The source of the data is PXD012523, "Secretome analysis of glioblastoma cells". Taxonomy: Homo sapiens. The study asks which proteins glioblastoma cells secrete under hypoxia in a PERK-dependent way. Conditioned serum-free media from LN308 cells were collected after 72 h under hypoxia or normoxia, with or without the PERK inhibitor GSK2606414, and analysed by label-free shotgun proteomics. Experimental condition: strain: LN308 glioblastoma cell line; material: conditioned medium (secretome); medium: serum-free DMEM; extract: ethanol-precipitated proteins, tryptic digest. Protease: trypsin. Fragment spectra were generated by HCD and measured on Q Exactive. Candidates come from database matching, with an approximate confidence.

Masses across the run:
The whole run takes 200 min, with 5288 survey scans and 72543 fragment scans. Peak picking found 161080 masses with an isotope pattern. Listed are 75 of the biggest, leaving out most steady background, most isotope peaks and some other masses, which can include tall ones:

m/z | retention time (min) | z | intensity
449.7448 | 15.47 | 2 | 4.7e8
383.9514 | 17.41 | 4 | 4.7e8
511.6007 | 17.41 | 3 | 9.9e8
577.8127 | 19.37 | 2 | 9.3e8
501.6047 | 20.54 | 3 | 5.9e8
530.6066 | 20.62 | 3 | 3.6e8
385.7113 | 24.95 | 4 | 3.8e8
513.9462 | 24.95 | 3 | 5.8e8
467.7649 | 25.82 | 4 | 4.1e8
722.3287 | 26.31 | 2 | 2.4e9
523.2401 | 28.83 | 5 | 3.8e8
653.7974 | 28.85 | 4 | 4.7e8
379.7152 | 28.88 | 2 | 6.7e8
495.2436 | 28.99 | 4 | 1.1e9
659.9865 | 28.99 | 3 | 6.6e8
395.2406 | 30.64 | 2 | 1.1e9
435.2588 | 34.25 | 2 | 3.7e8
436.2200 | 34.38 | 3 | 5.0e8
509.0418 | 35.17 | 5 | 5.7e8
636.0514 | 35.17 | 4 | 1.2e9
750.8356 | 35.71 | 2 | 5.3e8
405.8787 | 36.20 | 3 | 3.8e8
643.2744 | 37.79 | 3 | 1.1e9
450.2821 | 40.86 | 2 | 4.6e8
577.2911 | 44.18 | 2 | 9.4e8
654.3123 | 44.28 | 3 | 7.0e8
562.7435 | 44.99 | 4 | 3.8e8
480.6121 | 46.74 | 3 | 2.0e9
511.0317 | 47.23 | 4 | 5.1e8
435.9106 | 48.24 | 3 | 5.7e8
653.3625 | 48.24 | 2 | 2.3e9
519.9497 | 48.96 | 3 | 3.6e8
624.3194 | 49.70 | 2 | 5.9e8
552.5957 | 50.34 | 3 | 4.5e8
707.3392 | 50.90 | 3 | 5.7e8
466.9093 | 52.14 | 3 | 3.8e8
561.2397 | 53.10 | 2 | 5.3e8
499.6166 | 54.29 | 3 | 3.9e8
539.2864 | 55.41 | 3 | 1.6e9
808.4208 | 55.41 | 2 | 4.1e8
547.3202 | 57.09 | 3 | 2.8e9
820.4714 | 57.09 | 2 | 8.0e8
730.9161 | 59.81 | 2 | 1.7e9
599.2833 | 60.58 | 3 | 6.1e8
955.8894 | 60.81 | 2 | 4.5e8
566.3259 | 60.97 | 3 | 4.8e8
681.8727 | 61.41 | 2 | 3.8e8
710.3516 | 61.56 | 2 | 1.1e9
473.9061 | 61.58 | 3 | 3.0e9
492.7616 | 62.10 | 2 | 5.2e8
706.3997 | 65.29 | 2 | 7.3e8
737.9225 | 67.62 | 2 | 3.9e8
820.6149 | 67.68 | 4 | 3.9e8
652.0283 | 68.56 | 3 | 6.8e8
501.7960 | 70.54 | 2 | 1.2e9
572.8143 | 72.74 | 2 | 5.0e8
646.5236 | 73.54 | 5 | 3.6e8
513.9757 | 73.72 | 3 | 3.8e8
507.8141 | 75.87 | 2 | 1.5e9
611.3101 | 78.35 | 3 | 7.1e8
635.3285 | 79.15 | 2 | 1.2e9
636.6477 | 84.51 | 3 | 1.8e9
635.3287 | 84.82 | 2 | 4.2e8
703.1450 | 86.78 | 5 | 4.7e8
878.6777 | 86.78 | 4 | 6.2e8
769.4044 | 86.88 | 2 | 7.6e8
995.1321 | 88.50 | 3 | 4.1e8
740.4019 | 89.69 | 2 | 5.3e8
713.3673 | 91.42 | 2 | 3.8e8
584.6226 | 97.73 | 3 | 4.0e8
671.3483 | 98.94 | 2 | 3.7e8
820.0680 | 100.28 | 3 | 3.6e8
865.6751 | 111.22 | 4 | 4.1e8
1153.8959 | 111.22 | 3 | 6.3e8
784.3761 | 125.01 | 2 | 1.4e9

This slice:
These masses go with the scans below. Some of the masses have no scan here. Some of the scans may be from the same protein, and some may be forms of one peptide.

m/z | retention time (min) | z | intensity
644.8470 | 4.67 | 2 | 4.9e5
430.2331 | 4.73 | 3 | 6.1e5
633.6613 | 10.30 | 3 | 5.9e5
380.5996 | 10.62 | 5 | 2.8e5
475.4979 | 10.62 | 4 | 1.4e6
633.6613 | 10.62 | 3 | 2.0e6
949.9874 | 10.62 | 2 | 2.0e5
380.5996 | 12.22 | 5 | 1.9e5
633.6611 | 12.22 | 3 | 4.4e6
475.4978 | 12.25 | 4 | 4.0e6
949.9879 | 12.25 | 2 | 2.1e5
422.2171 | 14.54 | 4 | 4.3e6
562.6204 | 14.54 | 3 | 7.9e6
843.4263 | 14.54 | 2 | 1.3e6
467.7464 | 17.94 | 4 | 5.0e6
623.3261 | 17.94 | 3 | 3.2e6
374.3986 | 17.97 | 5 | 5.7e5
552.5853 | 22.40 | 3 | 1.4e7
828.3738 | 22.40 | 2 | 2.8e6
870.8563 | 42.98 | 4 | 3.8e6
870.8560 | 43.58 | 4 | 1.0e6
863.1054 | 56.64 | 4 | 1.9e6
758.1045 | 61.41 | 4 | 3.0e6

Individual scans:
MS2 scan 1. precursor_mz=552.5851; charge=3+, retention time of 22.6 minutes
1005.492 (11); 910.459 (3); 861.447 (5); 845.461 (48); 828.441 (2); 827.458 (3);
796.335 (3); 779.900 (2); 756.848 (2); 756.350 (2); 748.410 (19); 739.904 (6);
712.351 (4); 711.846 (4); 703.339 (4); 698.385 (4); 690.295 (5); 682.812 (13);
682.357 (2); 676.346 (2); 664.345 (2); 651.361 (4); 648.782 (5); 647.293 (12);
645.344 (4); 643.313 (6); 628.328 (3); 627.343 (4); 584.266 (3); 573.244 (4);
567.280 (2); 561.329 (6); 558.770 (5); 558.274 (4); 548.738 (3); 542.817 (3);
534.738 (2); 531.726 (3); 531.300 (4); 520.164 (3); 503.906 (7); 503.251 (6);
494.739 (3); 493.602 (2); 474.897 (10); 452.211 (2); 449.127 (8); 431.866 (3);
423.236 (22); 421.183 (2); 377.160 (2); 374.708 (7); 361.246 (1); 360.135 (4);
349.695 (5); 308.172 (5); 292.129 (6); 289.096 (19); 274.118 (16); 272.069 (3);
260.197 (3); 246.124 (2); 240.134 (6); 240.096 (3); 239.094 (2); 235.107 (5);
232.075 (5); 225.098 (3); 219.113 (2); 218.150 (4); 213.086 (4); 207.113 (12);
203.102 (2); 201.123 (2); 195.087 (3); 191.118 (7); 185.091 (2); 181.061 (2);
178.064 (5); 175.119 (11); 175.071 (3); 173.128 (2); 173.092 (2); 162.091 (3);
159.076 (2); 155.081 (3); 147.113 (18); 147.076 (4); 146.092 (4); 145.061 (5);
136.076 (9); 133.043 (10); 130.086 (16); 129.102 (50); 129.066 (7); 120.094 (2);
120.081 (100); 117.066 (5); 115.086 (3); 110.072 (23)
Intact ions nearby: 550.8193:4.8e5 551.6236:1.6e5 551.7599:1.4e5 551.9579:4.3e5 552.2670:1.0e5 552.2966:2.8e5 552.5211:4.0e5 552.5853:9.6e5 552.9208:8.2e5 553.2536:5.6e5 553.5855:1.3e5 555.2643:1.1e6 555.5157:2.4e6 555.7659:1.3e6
Matches: {"GSFAC[Carbamidomethyl]QC[Carbamidomethyl]PPGYQKR": "near certain, 99%"}
Annotated peaks: 117.066 -> a2, 120.081 -> immonium F, 133.043 -> immonium C(cam), 136.076 -> immonium Y, 145.061 -> b2, 155.081 -> int PG, 175.119 -> y1, 191.118 -> int FA-CO, 207.113 -> int SF-CO, 219.113 -> int FA, 232.075 -> int AC[Carbamidomethyl], 235.107 -> int SF, 274.118 -> b3-H2O, 289.096 -> int C[Carbamidomethyl]Q, 292.129 -> b3, 360.135 -> int AC[Carbamidomethyl]Q, 374.708 -> y6 2+, 423.236 -> y7 2+, 449.127 -> int C[Carbamidomethyl]QC[Carbamidomethyl], 494.739 -> y8-NH3 2+, 503.251 -> y8 2+, 520.164 -> int AC[Carbamidomethyl]QC[Carbamidomethyl], 558.770 -> y9-NH3 2+, 567.280 -> y9 2+, 647.293 -> y10 2+, 651.361 -> y5, 682.812 -> y11 2+, 748.410 -> y6, 756.350 -> y12 2+, 756.848 -> y12 2+ iso1, 828.441 -> y7-NH3, 845.461 -> y7, 1005.492 -> y8

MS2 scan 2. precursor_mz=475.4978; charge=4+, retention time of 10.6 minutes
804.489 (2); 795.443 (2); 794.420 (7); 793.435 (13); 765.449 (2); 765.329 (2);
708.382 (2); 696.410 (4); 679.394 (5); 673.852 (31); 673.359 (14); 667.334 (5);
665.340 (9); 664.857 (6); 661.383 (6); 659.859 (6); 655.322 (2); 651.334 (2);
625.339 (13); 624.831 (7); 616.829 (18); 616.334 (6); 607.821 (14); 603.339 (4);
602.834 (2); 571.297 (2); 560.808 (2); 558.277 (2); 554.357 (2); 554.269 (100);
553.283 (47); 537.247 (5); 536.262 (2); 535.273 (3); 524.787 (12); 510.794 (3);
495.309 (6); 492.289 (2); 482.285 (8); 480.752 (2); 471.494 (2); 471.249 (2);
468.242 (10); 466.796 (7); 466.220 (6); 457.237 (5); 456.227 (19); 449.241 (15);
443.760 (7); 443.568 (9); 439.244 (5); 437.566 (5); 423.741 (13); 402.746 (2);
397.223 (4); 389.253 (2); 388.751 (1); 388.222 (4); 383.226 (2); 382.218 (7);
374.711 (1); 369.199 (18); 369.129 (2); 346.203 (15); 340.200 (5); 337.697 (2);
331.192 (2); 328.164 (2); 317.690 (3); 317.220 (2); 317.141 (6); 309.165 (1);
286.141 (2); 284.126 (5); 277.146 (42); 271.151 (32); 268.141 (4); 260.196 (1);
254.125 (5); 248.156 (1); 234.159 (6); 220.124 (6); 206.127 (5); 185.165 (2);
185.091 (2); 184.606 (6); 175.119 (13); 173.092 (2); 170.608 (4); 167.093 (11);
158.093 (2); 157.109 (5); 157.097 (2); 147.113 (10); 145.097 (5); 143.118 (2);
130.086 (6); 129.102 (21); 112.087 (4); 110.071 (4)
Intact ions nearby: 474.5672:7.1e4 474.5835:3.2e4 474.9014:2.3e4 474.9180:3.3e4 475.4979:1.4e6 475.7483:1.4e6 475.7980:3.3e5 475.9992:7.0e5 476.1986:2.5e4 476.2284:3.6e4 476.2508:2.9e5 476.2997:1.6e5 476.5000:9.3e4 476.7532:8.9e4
Matches: {"RNPADPQRIPSNPSH[Carbamidomethyl]R": "very likely, 90%"}
Annotated peaks: 110.071 -> immonium H, 112.087 -> immonium R-NH3, 157.097 -> int PS-CO, 157.109 -> y1-H2O, 158.093 -> y1-NH3, 175.119 -> y1, 184.606 -> b3 2+, 185.091 -> int PS, 220.124 -> b4 2+, 254.125 -> b2-NH3, 268.141 -> y4-H2O 2+, 271.151 -> b2, 277.146 -> y4 2+, 284.126 -> int PAD, 369.199 -> y2, 382.218 -> int PQR, 439.244 -> b4, 449.241 -> y11 3+, 456.227 -> y3, 468.242 -> b8 2+, 524.787 -> b9 2+, 535.273 -> y4-H2O, 536.262 -> b5-H2O, 537.247 -> b5-NH3, 553.283 -> y4, 554.269 -> b5, 560.808 -> y9 2+, 607.821 -> b11-H2O 2+, 616.829 -> b11 2+, 624.831 -> y10 2+, 665.340 -> b12-NH3 2+, 667.334 -> y5, 673.359 -> y11 2+, 673.852 -> b12 2+, 679.394 -> int PQRIPS

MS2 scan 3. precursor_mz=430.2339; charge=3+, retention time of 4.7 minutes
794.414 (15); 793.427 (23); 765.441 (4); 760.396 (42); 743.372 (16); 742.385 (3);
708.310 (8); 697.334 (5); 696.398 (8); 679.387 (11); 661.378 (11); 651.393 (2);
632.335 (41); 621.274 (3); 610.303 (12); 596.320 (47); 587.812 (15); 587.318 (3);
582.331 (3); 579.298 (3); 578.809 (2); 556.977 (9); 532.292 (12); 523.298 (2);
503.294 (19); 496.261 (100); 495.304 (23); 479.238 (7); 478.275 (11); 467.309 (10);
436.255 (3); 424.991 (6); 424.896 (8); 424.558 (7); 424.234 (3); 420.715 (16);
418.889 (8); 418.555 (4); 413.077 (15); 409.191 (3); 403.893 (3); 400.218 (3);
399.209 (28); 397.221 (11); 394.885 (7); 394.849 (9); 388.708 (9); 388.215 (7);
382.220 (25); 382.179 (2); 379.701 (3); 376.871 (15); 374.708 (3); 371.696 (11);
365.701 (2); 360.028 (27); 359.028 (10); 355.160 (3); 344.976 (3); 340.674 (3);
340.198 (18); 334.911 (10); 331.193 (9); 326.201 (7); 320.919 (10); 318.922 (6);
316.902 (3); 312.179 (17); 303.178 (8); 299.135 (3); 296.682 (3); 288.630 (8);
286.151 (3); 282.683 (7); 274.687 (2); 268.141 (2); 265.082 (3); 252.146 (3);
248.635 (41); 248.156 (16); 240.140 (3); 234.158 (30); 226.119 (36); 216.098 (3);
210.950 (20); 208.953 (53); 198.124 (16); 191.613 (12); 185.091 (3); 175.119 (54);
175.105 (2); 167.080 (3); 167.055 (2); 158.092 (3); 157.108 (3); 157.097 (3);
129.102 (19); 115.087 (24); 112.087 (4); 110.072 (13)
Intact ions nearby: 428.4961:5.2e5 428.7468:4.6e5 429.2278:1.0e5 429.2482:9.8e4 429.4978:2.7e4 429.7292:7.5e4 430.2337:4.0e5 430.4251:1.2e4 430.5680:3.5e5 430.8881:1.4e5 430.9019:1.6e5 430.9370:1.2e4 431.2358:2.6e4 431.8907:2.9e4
Matches: {"PQRIPSNPSHR": "near certain, 99%"}
Annotated peaks: 110.072 -> immonium H, 112.087 -> immonium R-NH3, 157.097 -> int PS-CO, 157.108 -> y1-H2O, 158.092 -> y1-NH3, 167.080 -> int PS-H2O, 175.119 -> y1, 185.091 -> int PS, 191.613 -> b3 2+, 198.124 -> a2, 226.119 -> b2, 248.156 -> b4 2+, 248.635 -> y4 2+, 296.682 -> b5 2+, 299.135 -> int PSN, 312.179 -> y2, 331.193 -> b6-H2O 2+, 340.198 -> b6 2+, 382.220 -> b3, 388.215 -> b7-H2O 2+, 388.708 -> b7-NH3 2+, 397.221 -> b7 2+, 399.209 -> y3, 424.234 -> p-H2O 3+, 424.558 -> p-NH3 3+, 424.896 -> p-NH3 3+ iso1, 467.309 -> a4, 478.275 -> b4-NH3, 479.238 -> y4-NH3, 495.304 -> b4, 496.261 -> y4, 532.292 -> y9 2+, 587.318 -> y10-H2O 2+, 587.812 -> y10-NH3 2+, 596.320 -> y10 2+, 610.303 -> y5, 651.393 -> a6, 661.378 -> b6-H2O, 679.387 -> b6, 697.334 -> y6, 765.441 -> a7, 793.427 -> b7

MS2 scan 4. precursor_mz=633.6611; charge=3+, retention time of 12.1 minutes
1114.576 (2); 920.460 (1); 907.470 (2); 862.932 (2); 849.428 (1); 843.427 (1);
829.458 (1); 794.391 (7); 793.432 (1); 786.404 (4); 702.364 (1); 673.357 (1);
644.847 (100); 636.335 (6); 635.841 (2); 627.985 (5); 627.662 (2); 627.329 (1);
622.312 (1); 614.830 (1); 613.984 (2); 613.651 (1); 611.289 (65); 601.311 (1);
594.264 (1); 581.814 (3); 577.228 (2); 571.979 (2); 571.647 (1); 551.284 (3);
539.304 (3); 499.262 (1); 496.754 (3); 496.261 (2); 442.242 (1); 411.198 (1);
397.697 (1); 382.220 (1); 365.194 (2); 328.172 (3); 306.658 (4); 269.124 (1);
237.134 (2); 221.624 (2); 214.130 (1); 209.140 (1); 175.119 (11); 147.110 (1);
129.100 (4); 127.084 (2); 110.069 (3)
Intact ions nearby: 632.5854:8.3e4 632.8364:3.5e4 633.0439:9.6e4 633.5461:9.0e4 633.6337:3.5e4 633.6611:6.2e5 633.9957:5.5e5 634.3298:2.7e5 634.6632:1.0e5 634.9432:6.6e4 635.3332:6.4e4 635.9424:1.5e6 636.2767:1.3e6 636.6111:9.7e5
Compared with scan 3, this peptide measures about 610.28 Da heavier. The peaks in common include that scan's y1. Shifted by that mass, divided by the ion's charge: scan 3's b3 2+ to 496.754 (b8 2+ here), b7 2+ to 702.364 (b12 2+ here).
Matches: {"[Carbamidomethyl]-RNPADPQRIPSNPSHR": "very likely, 85%", "something else": "long shot, 15%"}
Annotated peaks: 110.069 -> immonium H, 175.119 -> y1, 214.130 -> b1, 328.172 -> b2, 382.220 -> int PQR, 397.697 -> y7 2+, 496.261 -> b4, 496.754 -> b8 2+, 594.264 -> b5-NH3, 611.289 -> b5, 627.662 -> p-H2O 3+, 627.985 -> p-NH3 3+, 635.841 -> y11-H2O 2+, 636.335 -> b11-H2O 2+, 644.847 -> y11 2+, 702.364 -> b12 2+, 786.404 -> y14 2+, 794.391 -> y7, 843.427 -> y15 2+, 862.932 -> b15 2+, 907.470 -> y8

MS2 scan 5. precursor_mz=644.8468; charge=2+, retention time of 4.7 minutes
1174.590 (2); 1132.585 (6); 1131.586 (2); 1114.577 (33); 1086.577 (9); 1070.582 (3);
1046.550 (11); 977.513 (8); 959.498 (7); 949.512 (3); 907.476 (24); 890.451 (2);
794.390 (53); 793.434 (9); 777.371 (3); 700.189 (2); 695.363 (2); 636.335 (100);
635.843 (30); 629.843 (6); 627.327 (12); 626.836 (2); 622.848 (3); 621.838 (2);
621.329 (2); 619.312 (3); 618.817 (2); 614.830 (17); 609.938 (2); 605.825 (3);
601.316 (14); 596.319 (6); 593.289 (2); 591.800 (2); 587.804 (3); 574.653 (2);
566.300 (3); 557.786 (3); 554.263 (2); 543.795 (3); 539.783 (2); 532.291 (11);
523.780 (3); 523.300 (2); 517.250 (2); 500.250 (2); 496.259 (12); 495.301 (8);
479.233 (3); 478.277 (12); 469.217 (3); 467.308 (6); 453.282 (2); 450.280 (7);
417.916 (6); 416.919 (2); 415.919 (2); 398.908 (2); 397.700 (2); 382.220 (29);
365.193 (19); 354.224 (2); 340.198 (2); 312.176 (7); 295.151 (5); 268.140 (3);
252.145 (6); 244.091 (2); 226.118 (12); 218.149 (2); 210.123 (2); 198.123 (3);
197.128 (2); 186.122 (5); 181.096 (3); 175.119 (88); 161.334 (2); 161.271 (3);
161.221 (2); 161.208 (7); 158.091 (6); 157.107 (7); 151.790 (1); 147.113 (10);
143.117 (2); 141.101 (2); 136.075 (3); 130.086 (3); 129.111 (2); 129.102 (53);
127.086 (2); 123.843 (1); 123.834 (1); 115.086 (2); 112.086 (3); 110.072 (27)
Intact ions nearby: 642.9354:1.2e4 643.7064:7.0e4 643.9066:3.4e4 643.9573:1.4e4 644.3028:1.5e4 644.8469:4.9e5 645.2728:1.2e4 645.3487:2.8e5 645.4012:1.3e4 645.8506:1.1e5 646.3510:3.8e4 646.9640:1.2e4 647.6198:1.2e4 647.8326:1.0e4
The same neutral mass as scan 3, in a different charge state and at about the same time. The peaks in common include that scan's b4, b6 2+, b7, y1, y2, y4, y9 2+ and y10 2+.
Matches: {"PQRIPSNPSHR": "near certain, 99%"}
Annotated peaks: 110.072 -> immonium H, 112.086 -> immonium R-NH3, 157.107 -> y1-H2O, 158.091 -> y1-NH3, 175.119 -> y1, 198.123 -> a2, 226.118 -> b2, 295.151 -> y2-NH3, 312.176 -> y2, 340.198 -> b6 2+, 354.224 -> a3, 365.193 -> b3-NH3, 382.220 -> b3, 397.700 -> y7 2+, 467.308 -> a4, 478.277 -> b4-NH3, 479.233 -> y4-NH3, 495.301 -> b4, 496.259 -> y4, 523.780 -> y9-NH3 2+, 532.291 -> y9 2+, 557.786 -> b10 2+, 587.804 -> y10-NH3 2+, 596.319 -> y10 2+, 635.843 -> p-H2O 2+, 636.335 -> p-NH3 2+, 777.371 -> y7-NH3, 793.434 -> b7, 794.390 -> y7, 890.451 -> y8-NH3, 907.476 -> y8, 959.498 -> b9-H2O, 977.513 -> b9, 1046.550 -> y9-NH3, 1086.577 -> a10, 1114.577 -> b10, 1174.590 -> y10-NH3

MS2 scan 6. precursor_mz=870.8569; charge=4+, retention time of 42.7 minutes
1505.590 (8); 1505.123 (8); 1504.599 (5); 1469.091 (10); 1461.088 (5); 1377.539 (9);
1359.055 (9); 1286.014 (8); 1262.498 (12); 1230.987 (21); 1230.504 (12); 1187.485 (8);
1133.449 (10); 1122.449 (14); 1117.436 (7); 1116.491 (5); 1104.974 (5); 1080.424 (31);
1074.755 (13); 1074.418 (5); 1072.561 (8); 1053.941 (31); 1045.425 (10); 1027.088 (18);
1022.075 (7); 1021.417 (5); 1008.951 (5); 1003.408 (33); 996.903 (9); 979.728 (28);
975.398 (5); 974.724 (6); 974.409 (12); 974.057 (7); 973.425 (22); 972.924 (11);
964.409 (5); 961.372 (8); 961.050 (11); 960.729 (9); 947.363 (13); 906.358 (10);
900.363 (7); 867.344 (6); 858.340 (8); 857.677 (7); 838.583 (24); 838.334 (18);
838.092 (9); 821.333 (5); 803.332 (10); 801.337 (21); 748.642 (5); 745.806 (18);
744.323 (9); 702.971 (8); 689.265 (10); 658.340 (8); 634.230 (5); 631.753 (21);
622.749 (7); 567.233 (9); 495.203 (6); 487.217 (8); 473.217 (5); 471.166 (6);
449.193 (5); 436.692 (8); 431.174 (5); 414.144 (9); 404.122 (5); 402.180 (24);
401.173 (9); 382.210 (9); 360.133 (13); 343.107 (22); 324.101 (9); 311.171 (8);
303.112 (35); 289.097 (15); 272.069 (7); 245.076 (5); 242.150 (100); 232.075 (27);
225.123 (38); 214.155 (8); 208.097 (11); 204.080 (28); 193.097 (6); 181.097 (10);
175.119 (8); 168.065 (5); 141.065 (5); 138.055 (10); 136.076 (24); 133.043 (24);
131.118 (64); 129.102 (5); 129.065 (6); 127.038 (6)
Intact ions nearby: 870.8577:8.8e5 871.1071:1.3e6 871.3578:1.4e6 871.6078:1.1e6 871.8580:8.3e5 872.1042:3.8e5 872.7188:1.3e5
Matches: {"IQC[Carbamidomethyl]AAGYEQSEHNVC[Carbamidomethyl]QDIDEC[Carbamidomethyl]TAGTH[Carbamidomethyl]NC[Carbamidomethyl]R": "likely, 75%", "something else": "long shot, 25%"}
Annotated peaks: 129.065 -> int AG, 133.043 -> immonium C(cam), 136.076 -> immonium Y, 175.119 -> y1, 204.080 -> int C[Carbamidomethyl]A-CO, 214.155 -> a2, 225.123 -> b2-NH3, 232.075 -> int C[Carbamidomethyl]A, 242.150 -> b2, 245.076 -> int DE, 289.097 -> int QC[Carbamidomethyl], 303.112 -> int C[Carbamidomethyl]AA, 360.133 -> int QC[Carbamidomethyl]A, 401.173 -> y6 2+, 402.180 -> b3, 404.122 -> int C[Carbamidomethyl]QD, 436.692 -> y7 2+, 449.193 -> y3, 473.217 -> b4, 487.217 -> y8 2+, 567.233 -> y9 2+, 622.749 -> y10-H2O 2+, 631.753 -> y10 2+, 689.265 -> y11 2+, 744.323 -> y5, 745.806 -> y12 2+, 748.642 -> y18 3+, 801.337 -> y6, 803.332 -> y13 2+, 858.340 -> y14-H2O 2+, 867.344 -> y14 2+, 906.358 -> y22 3+, 947.363 -> y15 2+, 960.729 -> y23 3+, 973.425 -> y8, 979.728 -> y24 3+, 996.903 -> y16 2+, 1003.408 -> y25 3+, 1027.088 -> y26 3+, 1045.425 -> y17-NH3 2+, 1053.941 -> y17 2+, 1080.424 -> y27 3+, 1122.449 -> y18 2+, 1133.449 -> y9, 1230.504 -> y20 2+, 1262.498 -> y10, 1286.014 -> y21-NH3 2+, 1359.055 -> y22 2+, 1377.539 -> y11, 1469.091 -> y24 2+, 1504.599 -> y25 2+

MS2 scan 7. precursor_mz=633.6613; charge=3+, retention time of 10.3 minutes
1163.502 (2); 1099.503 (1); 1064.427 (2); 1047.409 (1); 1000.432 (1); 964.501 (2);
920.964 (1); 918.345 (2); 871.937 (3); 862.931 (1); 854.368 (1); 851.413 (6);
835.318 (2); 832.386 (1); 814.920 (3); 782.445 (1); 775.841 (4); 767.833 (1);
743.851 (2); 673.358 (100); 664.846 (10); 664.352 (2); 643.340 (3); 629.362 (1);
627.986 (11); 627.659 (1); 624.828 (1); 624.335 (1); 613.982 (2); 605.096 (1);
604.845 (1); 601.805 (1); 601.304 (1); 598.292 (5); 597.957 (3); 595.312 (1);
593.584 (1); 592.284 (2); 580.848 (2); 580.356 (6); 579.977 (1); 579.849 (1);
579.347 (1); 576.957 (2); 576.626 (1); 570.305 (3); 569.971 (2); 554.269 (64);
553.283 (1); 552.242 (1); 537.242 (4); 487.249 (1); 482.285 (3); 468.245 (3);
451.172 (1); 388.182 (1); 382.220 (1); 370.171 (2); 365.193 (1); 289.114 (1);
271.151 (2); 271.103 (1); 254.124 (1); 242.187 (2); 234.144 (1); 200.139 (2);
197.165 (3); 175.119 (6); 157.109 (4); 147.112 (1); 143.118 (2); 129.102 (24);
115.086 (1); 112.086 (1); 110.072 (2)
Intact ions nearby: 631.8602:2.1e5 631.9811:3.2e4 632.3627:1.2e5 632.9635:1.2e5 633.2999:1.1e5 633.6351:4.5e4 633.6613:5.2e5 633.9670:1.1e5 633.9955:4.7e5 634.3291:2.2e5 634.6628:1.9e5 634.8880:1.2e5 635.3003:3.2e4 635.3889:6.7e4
Same neutral mass as scan 2, at another charge and at about the same time. The peaks in common include scan 2's b2, b5, b8 2+, y1, y4, y10 2+ and y11 2+.
Matches: {"RNPADPQRIPSNPSH[Carbamidomethyl]R": "likely, 70%", "something else": "long shot, 30%"}
Annotated peaks: 110.072 -> immonium H, 112.086 -> immonium R-NH3, 157.109 -> y1-H2O, 175.119 -> y1, 254.124 -> b2-NH3, 271.151 -> b2, 382.220 -> int PQR, 468.245 -> b8 2+, 537.242 -> b5-NH3, 553.283 -> y4, 554.269 -> b5, 624.828 -> y10 2+, 627.659 -> p-H2O 3+, 627.986 -> p-NH3 3+, 664.352 -> y11-H2O 2+, 664.846 -> b12-H2O 2+, 673.358 -> y11 2+, 814.920 -> y14 2+, 851.413 -> y7, 862.931 -> b15 2+, 871.937 -> y15 2+, 964.501 -> y8

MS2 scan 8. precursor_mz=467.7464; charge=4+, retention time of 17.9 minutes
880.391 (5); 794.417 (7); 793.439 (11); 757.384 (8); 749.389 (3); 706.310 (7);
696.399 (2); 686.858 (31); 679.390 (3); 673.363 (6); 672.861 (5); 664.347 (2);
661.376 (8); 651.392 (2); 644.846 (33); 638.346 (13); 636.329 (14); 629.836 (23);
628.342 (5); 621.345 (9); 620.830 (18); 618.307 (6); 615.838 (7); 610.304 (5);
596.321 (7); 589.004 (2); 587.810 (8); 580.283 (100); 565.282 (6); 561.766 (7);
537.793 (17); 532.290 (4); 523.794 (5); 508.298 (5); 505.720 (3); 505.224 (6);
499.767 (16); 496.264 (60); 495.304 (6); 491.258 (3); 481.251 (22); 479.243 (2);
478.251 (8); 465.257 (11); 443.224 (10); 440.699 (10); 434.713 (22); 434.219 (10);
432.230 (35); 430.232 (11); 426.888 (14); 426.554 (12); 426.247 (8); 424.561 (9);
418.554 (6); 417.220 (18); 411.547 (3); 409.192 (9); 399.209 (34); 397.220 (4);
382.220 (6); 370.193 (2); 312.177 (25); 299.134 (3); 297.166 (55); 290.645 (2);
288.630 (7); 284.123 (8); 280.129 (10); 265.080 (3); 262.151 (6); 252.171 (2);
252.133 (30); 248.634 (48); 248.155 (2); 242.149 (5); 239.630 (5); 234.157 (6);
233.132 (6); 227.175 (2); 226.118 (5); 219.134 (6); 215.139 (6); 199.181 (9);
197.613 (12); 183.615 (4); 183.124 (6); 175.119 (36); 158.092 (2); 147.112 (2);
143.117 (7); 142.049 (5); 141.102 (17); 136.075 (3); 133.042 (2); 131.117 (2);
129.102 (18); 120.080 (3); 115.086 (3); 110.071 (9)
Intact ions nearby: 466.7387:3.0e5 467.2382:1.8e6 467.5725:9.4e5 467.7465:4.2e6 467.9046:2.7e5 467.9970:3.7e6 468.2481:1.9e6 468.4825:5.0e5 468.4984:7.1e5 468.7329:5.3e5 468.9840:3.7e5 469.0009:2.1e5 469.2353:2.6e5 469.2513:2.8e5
Against scan 4, this peptide measures about 31.00 Da lighter. The peaks in common include scan 4's y1 and y11 2+. Shifted by that mass, divided by the ion's charge: scan 4's b1 to 183.124, b2 to 297.166, b4 to 465.257, b5 to 580.283, b8 2+ to 481.251.
Matches: {"[Delta:H(2)C(2)]-RNPADPQRIPSNPSHR": "very likely, 85%", "something else": "long shot, 15%"}
Annotated peaks: 110.071 -> immonium H, 158.092 -> y1-NH3, 175.119 -> y1, 183.124 -> b1, 197.613 -> b3 2+, 226.118 -> int PQ, 233.132 -> b4 2+, 239.630 -> y4-H2O 2+, 248.634 -> y4 2+, 284.123 -> int PAD, 290.645 -> b5 2+, 297.166 -> b2, 299.134 -> int PSN, 312.177 -> y2, 382.220 -> int PQR, 399.209 -> y3, 430.232 -> y11 3+, 465.257 -> b4, 478.251 -> y4-H2O, 481.251 -> b8 2+, 495.304 -> int PQRI, 496.264 -> y4, 532.290 -> y9 2+, 537.793 -> b9 2+, 565.282 -> b15 3+, 580.283 -> b5, 587.810 -> y10-NH3 2+, 596.321 -> y10 2+, 610.304 -> y5, 620.830 -> b11-H2O 2+, 629.836 -> b11 2+, 636.329 -> y11-NH3 2+, 644.846 -> y11 2+, 679.390 -> int PQRIPS, 686.858 -> b12 2+

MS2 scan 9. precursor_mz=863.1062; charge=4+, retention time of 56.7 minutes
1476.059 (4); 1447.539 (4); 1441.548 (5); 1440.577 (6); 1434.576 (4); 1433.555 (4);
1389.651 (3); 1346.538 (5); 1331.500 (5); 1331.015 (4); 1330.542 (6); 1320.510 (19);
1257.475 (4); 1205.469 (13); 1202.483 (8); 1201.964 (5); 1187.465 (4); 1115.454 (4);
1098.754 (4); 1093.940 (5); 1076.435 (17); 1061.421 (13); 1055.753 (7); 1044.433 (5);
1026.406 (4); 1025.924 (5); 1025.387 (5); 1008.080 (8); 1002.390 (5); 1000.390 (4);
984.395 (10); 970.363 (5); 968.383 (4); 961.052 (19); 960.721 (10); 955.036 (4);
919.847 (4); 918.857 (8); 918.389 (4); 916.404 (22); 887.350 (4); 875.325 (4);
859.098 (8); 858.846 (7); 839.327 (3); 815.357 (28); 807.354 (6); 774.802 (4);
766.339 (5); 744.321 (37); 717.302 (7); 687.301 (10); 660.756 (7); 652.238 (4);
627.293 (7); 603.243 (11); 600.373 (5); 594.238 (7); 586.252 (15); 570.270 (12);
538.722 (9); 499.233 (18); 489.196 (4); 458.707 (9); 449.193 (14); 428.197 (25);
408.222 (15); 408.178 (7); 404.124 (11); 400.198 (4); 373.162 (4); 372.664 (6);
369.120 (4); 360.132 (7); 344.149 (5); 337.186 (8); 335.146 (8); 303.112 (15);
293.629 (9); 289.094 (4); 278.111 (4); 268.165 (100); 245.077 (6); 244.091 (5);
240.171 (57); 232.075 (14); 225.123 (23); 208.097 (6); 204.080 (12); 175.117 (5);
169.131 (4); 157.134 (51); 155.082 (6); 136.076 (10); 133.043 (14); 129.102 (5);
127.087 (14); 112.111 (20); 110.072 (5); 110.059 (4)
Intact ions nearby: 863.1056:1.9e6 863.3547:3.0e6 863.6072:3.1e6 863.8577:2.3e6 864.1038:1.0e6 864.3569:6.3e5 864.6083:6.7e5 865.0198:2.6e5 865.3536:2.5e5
Matches: {"[Delta:H(2)C(2)]-IQC[Carbamidomethyl]AAGYEQSEHNVC[Carbamidomethyl]QDIDEC[Carbamidomethyl]TAGTHNC[Carbamidomethyl]R": "very likely, 90%"}
Annotated peaks: 110.072 -> immonium H, 112.111 -> a1, 133.043 -> immonium C(cam), 136.076 -> immonium Y, 175.117 -> y1, 204.080 -> int C[Carbamidomethyl]A-CO, 232.075 -> int C[Carbamidomethyl]A, 240.171 -> a2, 244.091 -> int QD, 245.077 -> int DE, 268.165 -> b2, 289.094 -> int QC[Carbamidomethyl], 293.629 -> y4 2+, 303.112 -> int C[Carbamidomethyl]AA, 335.146 -> y2, 344.149 -> y5 2+, 360.132 -> int QC[Carbamidomethyl]A, 372.664 -> y6 2+, 400.198 -> a3, 404.124 -> int C[Carbamidomethyl]QD, 408.178 -> y7 2+, 428.197 -> b3, 449.193 -> y3, 458.707 -> y8 2+, 499.233 -> b4, 538.722 -> y9 2+, 570.270 -> b5, 586.252 -> y4, 594.238 -> y10-H2O 2+, 603.243 -> y10 2+, 627.293 -> b6, 652.238 -> y11-NH3 2+, 660.756 -> y11 2+, 687.301 -> y5, 717.302 -> y12 2+, 744.321 -> y6, 774.802 -> y13 2+, 807.354 -> b14 2+, 815.357 -> y7, 858.846 -> p-NH3 4+, 859.098 -> p-NH3 4+ iso1, 887.350 -> y22 3+, 916.404 -> y8, 918.857 -> y15 2+, 960.721 -> y24 3+, 961.052 -> y24 3+ iso1, 968.383 -> y16 2+, 984.395 -> y25 3+, 1000.390 -> b17-NH3 2+, 1008.080 -> y26 3+, 1061.421 -> y27 3+, 1076.435 -> y9, 1093.940 -> y18 2+, 1187.465 -> y10-H2O, 1201.964 -> y20 2+, 1205.469 -> y10, 1320.510 -> y11, 1330.542 -> y22 2+, 1440.577 -> y24 2+

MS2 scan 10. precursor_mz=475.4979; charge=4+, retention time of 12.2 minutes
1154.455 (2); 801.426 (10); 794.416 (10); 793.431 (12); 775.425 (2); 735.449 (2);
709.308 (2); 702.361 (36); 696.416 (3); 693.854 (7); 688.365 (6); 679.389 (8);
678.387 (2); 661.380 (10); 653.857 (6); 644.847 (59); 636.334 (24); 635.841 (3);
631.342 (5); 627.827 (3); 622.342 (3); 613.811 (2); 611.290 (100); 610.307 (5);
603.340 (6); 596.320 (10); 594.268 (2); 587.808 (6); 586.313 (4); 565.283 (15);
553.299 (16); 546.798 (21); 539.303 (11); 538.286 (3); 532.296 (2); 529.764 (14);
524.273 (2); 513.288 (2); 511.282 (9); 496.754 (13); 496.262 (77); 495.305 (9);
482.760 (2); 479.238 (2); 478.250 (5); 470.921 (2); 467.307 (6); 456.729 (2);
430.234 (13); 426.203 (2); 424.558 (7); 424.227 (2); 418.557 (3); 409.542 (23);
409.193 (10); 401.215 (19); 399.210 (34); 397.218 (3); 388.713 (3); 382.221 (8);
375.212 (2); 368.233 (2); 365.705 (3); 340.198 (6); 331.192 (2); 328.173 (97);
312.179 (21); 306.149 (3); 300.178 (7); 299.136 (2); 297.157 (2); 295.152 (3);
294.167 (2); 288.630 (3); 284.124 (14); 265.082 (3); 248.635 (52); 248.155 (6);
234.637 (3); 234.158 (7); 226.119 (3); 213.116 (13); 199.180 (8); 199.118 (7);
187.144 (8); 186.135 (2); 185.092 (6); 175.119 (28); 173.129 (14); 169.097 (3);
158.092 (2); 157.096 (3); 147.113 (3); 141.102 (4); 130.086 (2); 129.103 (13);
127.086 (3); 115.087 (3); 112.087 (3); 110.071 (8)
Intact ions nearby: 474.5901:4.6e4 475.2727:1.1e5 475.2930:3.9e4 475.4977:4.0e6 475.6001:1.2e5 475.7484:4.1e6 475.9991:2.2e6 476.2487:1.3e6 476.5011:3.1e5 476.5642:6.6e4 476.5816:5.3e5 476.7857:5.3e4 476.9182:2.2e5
Same neutral mass as scan 4, at another charge and at about the same time. Shared peaks include scan 4's b2, b4, b5, b8 2+, b12 2+, y1 and y11 2+.
Matches: {"[Carbamidomethyl]-RNPADPQRIPSNPSHR": "likely, 70%", "something else": "long shot, 30%"}
Annotated peaks: 110.071 -> immonium H, 112.087 -> immonium R-NH3, 141.102 -> int PA-CO, 157.096 -> int PS-CO, 158.092 -> y1-NH3, 169.097 -> int PA, 175.119 -> y1, 185.092 -> int PS, 186.135 -> a1, 213.116 -> b3 2+, 226.119 -> int PQ, 248.635 -> b4 2+, 284.124 -> int PAD, 294.167 -> y2-H2O, 295.152 -> y2-NH3, 299.136 -> int PSN, 300.178 -> a2, 306.149 -> b5 2+, 312.179 -> y2, 328.173 -> b2, 382.221 -> int PQR, 399.210 -> y3, 430.234 -> y11 3+, 478.250 -> b4-H2O, 479.238 -> b4-NH3, 495.305 -> int PQRI, 496.262 -> b4, 496.754 -> b8 2+, 532.296 -> y9 2+, 553.299 -> b9 2+, 587.808 -> y10-NH3 2+, 594.268 -> b5-NH3, 596.320 -> y10 2+, 610.307 -> y5, 611.290 -> b5, 635.841 -> y11-H2O 2+, 636.334 -> b11-H2O 2+, 644.847 -> y11 2+, 679.389 -> int PQRIPS, 693.854 -> b12-NH3 2+, 702.361 -> b12 2+

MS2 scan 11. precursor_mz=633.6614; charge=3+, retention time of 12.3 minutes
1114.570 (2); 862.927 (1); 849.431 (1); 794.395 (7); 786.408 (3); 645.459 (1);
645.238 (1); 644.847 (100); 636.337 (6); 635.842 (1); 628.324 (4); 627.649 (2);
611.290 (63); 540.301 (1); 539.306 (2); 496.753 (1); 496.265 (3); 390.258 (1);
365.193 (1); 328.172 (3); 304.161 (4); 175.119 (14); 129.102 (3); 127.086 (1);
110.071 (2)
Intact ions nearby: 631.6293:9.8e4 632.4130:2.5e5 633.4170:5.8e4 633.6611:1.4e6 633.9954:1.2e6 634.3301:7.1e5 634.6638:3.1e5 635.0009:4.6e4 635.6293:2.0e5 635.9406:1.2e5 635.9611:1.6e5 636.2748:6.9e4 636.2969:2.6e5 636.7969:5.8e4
Matches: {"[Carbamidomethyl]-RNPADPQRIPSNPSHR": "long shot, 35%", "something else": "likely, 65%"}
Annotated peaks: 110.071 -> immonium H, 175.119 -> y1, 328.172 -> b2, 496.265 -> b4, 496.753 -> b8 2+, 611.290 -> b5, 627.649 -> p-H2O 3+, 635.842 -> y11-H2O 2+, 636.337 -> b11-H2O 2+, 644.847 -> y11 2+, 786.408 -> y14 2+, 794.395 -> y7, 862.927 -> b15 2+

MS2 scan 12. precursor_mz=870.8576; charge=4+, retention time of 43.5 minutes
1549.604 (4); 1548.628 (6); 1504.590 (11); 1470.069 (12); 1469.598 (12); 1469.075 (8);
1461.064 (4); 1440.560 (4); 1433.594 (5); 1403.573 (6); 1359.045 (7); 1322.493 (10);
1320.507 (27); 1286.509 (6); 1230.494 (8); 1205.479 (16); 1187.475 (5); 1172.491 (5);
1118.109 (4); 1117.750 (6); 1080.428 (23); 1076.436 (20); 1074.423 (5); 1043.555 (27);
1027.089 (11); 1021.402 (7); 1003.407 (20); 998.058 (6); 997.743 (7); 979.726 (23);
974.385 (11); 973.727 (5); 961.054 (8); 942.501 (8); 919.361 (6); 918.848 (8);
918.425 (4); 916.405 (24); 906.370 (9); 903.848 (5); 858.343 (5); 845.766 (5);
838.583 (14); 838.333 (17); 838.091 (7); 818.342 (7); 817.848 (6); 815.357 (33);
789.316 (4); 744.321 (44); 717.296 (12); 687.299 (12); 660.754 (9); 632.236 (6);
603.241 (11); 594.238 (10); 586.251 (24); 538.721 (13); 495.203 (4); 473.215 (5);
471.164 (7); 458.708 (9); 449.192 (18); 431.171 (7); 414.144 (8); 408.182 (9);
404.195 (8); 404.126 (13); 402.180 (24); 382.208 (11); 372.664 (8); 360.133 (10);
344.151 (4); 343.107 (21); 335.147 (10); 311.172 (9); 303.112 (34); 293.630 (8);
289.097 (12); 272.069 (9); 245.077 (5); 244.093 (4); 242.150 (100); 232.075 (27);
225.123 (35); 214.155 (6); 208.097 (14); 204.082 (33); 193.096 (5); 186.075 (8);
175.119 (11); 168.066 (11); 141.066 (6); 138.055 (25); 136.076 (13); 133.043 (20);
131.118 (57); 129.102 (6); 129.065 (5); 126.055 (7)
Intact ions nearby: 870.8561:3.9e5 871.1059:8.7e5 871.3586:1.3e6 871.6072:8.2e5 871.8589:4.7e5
Compared with scan 9, the neutral mass is about 31.01 Da heavier. The peaks in common include that scan's y9, y9 2+, y10, y10 2+, y11, y11 2+, y12 2+ and y15 2+.
Matches: {"IQC[Carbamidomethyl]AAGYEQSEH[Carbamidomethyl]NVC[Carbamidomethyl]QDIDEC[Carbamidomethyl]TAGTHNC[Carbamidomethyl]R": "toss-up, 60%", "IQC[Carbamidomethyl]AAGYEQSE[Carbamidomethyl]HNVC[Carbamidomethyl]QDIDEC[Carbamidomethyl]TAGTHNC[Carbamidomethyl]R": "long shot, 5%", "something else": "long shot, 35%"}
The site of the modification is ambiguous.
Annotated peaks for the first candidate: 129.065 -> int AG, 133.043 -> immonium C(cam), 136.076 -> immonium Y, 175.119 -> y1, 204.082 -> int C[Carbamidomethyl]A-CO, 214.155 -> a2, 225.123 -> b2-NH3, 232.075 -> int C[Carbamidomethyl]A, 242.150 -> b2, 244.093 -> int QD, 245.077 -> int DE, 289.097 -> int QC[Carbamidomethyl], 293.630 -> y4 2+, 303.112 -> int C[Carbamidomethyl]AA, 335.147 -> y2, 344.151 -> y5 2+, 360.133 -> int QC[Carbamidomethyl]A, 372.664 -> y6 2+, 402.180 -> b3, 404.126 -> int C[Carbamidomethyl]QD, 408.182 -> y7 2+, 431.171 -> int QC[Carbamidomethyl]AA, 449.192 -> y3, 458.708 -> y8 2+, 473.215 -> b4, 538.721 -> y9 2+, 586.251 -> y4, 594.238 -> y10-H2O 2+, 603.241 -> y10 2+, 660.754 -> y11 2+, 687.299 -> y5, 717.296 -> y12 2+, 744.321 -> y6, 815.357 -> y7, 906.370 -> y22 3+, 916.405 -> y8, 918.848 -> y15 2+, 979.726 -> y24 3+, 1003.407 -> y25 3+, 1027.089 -> y26 3+, 1076.436 -> y9, 1080.428 -> y27 3+, 1187.475 -> y10-H2O, 1205.479 -> y10, 1230.494 -> y20 2+, 1320.507 -> y11, 1359.045 -> y22 2+, 1433.594 -> y12, 1440.560 -> y23 2+, 1469.075 -> y24 2+, 1504.590 -> y25 2+, 1548.628 -> y13

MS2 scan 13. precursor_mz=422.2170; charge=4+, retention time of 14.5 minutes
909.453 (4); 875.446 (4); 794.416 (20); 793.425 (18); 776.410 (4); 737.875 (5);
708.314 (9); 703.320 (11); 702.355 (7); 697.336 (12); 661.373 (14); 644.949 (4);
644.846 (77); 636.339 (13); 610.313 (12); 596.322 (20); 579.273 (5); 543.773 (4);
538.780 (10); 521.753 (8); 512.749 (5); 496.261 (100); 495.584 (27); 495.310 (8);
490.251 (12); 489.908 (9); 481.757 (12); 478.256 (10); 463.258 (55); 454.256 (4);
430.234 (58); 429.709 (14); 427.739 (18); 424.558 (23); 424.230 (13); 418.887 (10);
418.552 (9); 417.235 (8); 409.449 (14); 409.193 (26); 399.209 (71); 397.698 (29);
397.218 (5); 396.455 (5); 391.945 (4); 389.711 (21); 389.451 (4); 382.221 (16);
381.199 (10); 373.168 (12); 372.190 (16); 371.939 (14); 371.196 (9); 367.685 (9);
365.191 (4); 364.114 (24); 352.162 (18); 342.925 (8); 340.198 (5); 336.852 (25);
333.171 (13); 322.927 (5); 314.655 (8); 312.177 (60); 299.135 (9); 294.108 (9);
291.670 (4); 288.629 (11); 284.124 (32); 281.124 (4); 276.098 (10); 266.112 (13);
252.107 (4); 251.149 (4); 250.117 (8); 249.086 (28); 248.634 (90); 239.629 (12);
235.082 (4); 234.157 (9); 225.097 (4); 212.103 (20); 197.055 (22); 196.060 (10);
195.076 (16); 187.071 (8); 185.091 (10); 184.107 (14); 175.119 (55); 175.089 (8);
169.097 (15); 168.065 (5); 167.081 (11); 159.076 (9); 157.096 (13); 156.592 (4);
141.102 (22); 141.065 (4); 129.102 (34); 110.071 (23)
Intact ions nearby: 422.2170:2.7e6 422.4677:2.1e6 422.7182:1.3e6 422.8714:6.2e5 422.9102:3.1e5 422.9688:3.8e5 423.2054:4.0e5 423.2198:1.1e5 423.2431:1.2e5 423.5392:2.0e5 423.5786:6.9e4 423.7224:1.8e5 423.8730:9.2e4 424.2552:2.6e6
Against scan 4, the neutral mass is about 213.12 Da lighter. Recurring here: that scan's y1, y7 2+ and y11 2+.
Matches: {"NPADPQRIPSNPSHR": "near certain, 99%"}
Annotated peaks: 110.071 -> immonium H, 141.102 -> int PA-CO, 156.592 -> y2 2+, 157.096 -> int PS-CO, 159.076 -> int AD-CO, 167.081 -> int PS-H2O, 169.097 -> int PA, 175.119 -> y1, 184.107 -> a2, 185.091 -> int PS, 187.071 -> int AD, 195.076 -> b2-NH3, 212.103 -> b2, 225.097 -> int SH, 239.629 -> y4-H2O 2+, 248.634 -> y4 2+, 266.112 -> b3-NH3, 281.124 -> int PSN-H2O, 284.124 -> int PAD, 299.135 -> int PSN, 312.177 -> y2, 381.199 -> y3-H2O, 382.221 -> int PQR, 397.698 -> y7 2+, 399.209 -> y3, 430.234 -> y11 3+, 478.256 -> y4-H2O, 496.261 -> y4, 538.780 -> b10 2+, 596.322 -> y10 2+, 610.313 -> y5, 636.339 -> y11-NH3 2+, 644.846 -> y11 2+, 697.336 -> y6, 702.355 -> y12 2+, 737.875 -> y13 2+, 875.446 -> b8-NH3

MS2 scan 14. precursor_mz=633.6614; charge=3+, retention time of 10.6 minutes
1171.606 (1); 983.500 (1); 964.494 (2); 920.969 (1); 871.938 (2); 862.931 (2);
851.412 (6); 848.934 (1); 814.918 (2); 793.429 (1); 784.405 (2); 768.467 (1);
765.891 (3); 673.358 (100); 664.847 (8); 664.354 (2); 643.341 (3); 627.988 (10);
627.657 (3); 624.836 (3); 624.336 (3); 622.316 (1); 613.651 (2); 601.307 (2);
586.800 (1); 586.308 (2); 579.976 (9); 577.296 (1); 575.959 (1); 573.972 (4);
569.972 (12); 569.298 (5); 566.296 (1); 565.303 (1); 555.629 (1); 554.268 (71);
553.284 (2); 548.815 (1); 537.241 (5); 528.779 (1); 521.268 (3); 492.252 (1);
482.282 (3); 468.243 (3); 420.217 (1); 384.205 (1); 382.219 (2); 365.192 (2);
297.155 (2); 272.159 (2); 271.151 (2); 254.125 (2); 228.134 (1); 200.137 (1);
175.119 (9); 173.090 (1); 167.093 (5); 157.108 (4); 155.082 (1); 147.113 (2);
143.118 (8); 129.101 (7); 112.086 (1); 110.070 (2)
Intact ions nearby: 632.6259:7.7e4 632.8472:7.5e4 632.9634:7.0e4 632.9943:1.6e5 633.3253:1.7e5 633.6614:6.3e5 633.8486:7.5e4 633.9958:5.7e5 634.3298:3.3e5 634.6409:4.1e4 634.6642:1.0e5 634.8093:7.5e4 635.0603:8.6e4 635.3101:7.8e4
Same neutral mass as scan 2, at another charge and at about the same time. The peaks in common include scan 2's b2, b5, b8 2+, y1, y4, y10 2+ and y11 2+.
Matches: {"RNPADPQRIPSNPSH[Carbamidomethyl]R": "very likely, 90%"}
Annotated peaks: 110.070 -> immonium H, 112.086 -> immonium R-NH3, 157.108 -> y1-H2O, 175.119 -> y1, 254.125 -> b2-NH3, 271.151 -> b2, 382.219 -> int PQR, 468.243 -> b8 2+, 537.241 -> b5-NH3, 553.284 -> y4, 554.268 -> b5, 624.836 -> y10 2+, 627.657 -> p-H2O 3+, 627.988 -> p-NH3 3+, 664.354 -> y11-H2O 2+, 664.847 -> b12-H2O 2+, 673.358 -> y11 2+, 765.891 -> b14 2+, 814.918 -> y14 2+, 851.412 -> y7, 862.931 -> b15 2+, 871.938 -> y15 2+, 964.494 -> y8

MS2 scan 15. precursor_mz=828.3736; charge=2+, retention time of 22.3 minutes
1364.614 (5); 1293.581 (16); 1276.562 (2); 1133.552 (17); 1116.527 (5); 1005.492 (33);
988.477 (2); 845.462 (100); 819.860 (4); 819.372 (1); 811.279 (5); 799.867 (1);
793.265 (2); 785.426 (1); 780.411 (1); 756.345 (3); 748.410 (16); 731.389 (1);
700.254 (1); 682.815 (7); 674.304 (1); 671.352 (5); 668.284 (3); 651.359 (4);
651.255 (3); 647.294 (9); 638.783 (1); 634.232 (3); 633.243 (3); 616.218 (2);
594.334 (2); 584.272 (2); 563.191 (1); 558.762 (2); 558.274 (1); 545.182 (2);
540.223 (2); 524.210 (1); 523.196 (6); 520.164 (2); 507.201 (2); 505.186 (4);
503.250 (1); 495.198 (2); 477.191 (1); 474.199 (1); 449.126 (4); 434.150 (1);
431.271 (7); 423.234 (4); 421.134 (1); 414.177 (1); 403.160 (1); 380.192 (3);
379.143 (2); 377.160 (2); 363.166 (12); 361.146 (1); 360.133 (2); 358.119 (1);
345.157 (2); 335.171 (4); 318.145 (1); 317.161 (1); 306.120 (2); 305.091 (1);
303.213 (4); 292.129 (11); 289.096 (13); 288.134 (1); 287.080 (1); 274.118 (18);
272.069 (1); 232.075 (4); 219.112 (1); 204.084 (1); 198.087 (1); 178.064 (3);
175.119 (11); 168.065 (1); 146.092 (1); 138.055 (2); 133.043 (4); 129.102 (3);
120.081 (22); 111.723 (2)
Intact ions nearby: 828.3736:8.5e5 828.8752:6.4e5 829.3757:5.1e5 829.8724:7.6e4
The same neutral mass as scan 1, in a different charge state and at about the same time. Recurring here: scan 1's y6, y7, y7 2+, y8, y8 2+, y10 2+, y11 2+ and y12 2+.
Matches: {"GSFAC[Carbamidomethyl]QC[Carbamidomethyl]PPGYQKR": "near certain, 99%"}
Annotated peaks: 120.081 -> immonium F, 133.043 -> immonium C(cam), 175.119 -> y1, 219.112 -> int FA, 232.075 -> int AC[Carbamidomethyl], 274.118 -> b3-H2O, 289.096 -> int C[Carbamidomethyl]Q, 292.129 -> b3, 303.213 -> y2, 318.145 -> int PGY, 335.171 -> a4, 345.157 -> b4-H2O, 360.133 -> int AC[Carbamidomethyl]Q, 363.166 -> b4, 379.143 -> int FAC[Carbamidomethyl], 423.234 -> y7 2+, 431.271 -> y3, 449.126 -> int C[Carbamidomethyl]QC[Carbamidomethyl], 495.198 -> a5, 503.250 -> y8 2+, 505.186 -> b5-H2O, 507.201 -> int FAC[Carbamidomethyl]Q, 520.164 -> int AC[Carbamidomethyl]QC[Carbamidomethyl], 523.196 -> b5, 558.762 -> y9-NH3 2+, 594.334 -> y4, 633.243 -> b6-H2O, 634.232 -> b6-NH3, 638.783 -> y10-NH3 2+, 647.294 -> y10 2+, 651.255 -> b6, 651.359 -> y5, 671.352 -> int PPGYQK, 674.304 -> y11-NH3 2+, 682.815 -> y11 2+, 731.389 -> y6-NH3, 748.410 -> y6, 756.345 -> y12 2+, 799.867 -> y13 2+, 811.279 -> b7, 819.372 -> p-H2O 2+, 819.860 -> p-NH3 2+, 845.462 -> y7, 1005.492 -> y8, 1116.527 -> y9-NH3, 1133.552 -> y9, 1276.562 -> y10-NH3, 1293.581 -> y10, 1364.614 -> y11

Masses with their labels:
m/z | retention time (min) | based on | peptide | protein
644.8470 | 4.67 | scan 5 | PQRIPSNPSHR | EFEMP1
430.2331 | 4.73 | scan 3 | PQRIPSNPSHR | EFEMP1
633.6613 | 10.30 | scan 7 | RNPADPQRIPSNPSH[Carbamidomethyl]R (uncertain) | EFEMP1, if the peptide is right
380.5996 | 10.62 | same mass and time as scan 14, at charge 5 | RNPADPQRIPSNPSH[Carbamidomethyl]R | EFEMP1
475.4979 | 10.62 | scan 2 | RNPADPQRIPSNPSH[Carbamidomethyl]R | EFEMP1
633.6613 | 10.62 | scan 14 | RNPADPQRIPSNPSH[Carbamidomethyl]R | EFEMP1
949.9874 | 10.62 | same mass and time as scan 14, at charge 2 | RNPADPQRIPSNPSH[Carbamidomethyl]R | EFEMP1
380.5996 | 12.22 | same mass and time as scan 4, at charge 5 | [Carbamidomethyl]-RNPADPQRIPSNPSHR | EFEMP1
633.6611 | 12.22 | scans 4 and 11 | [Carbamidomethyl]-RNPADPQRIPSNPSHR | EFEMP1
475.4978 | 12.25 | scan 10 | [Carbamidomethyl]-RNPADPQRIPSNPSHR (uncertain) | EFEMP1, if the peptide is right
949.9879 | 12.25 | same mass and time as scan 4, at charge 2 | [Carbamidomethyl]-RNPADPQRIPSNPSHR | EFEMP1
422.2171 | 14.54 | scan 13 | NPADPQRIPSNPSHR | EFEMP1
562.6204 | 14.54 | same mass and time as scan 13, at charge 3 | NPADPQRIPSNPSHR | EFEMP1
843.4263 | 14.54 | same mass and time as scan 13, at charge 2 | NPADPQRIPSNPSHR | EFEMP1
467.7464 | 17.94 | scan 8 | [Delta:H(2)C(2)]-RNPADPQRIPSNPSHR | EFEMP1
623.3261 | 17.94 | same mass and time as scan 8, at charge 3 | [Delta:H(2)C(2)]-RNPADPQRIPSNPSHR | EFEMP1
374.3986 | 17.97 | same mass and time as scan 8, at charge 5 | [Delta:H(2)C(2)]-RNPADPQRIPSNPSHR | EFEMP1
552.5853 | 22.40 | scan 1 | GSFAC[Carbamidomethyl]QC[Carbamidomethyl]PPGYQKR | EFEMP1
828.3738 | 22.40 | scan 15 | GSFAC[Carbamidomethyl]QC[Carbamidomethyl]PPGYQKR | EFEMP1
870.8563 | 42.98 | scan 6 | IQC[Carbamidomethyl]AAGYEQSEHNVC[Carbamidomethyl]QDIDEC[Carbamidomethyl]TAGTH[Carbamidomethyl]NC[Carbamidomethyl]R (uncertain) | EFEMP1, if the peptide is right
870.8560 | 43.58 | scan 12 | IQC[Carbamidomethyl]AAGYEQSEH[Carbamidomethyl]NVC[Carbamidomethyl]QDIDEC[Carbamidomethyl]TAGTHNC[Carbamidomethyl]R (uncertain) | EFEMP1, if the peptide is right
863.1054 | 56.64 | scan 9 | [Delta:H(2)C(2)]-IQC[Carbamidomethyl]AAGYEQSEHNVC[Carbamidomethyl]QDIDEC[Carbamidomethyl]TAGTHNC[Carbamidomethyl]R | EFEMP1
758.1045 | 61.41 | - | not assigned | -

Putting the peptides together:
- Scans 1, 2, 3, 4, 5, 8, 9, 13, 14 and 15: 5 peptides of EGF-containing fibulin-like extracellular matrix protein 1 (EFEMP1, Q12805). These scans cover residues 141-185 and 195-208 of its 493 residues. Scans 6, 7, 10, 11 and 12 may belong here too.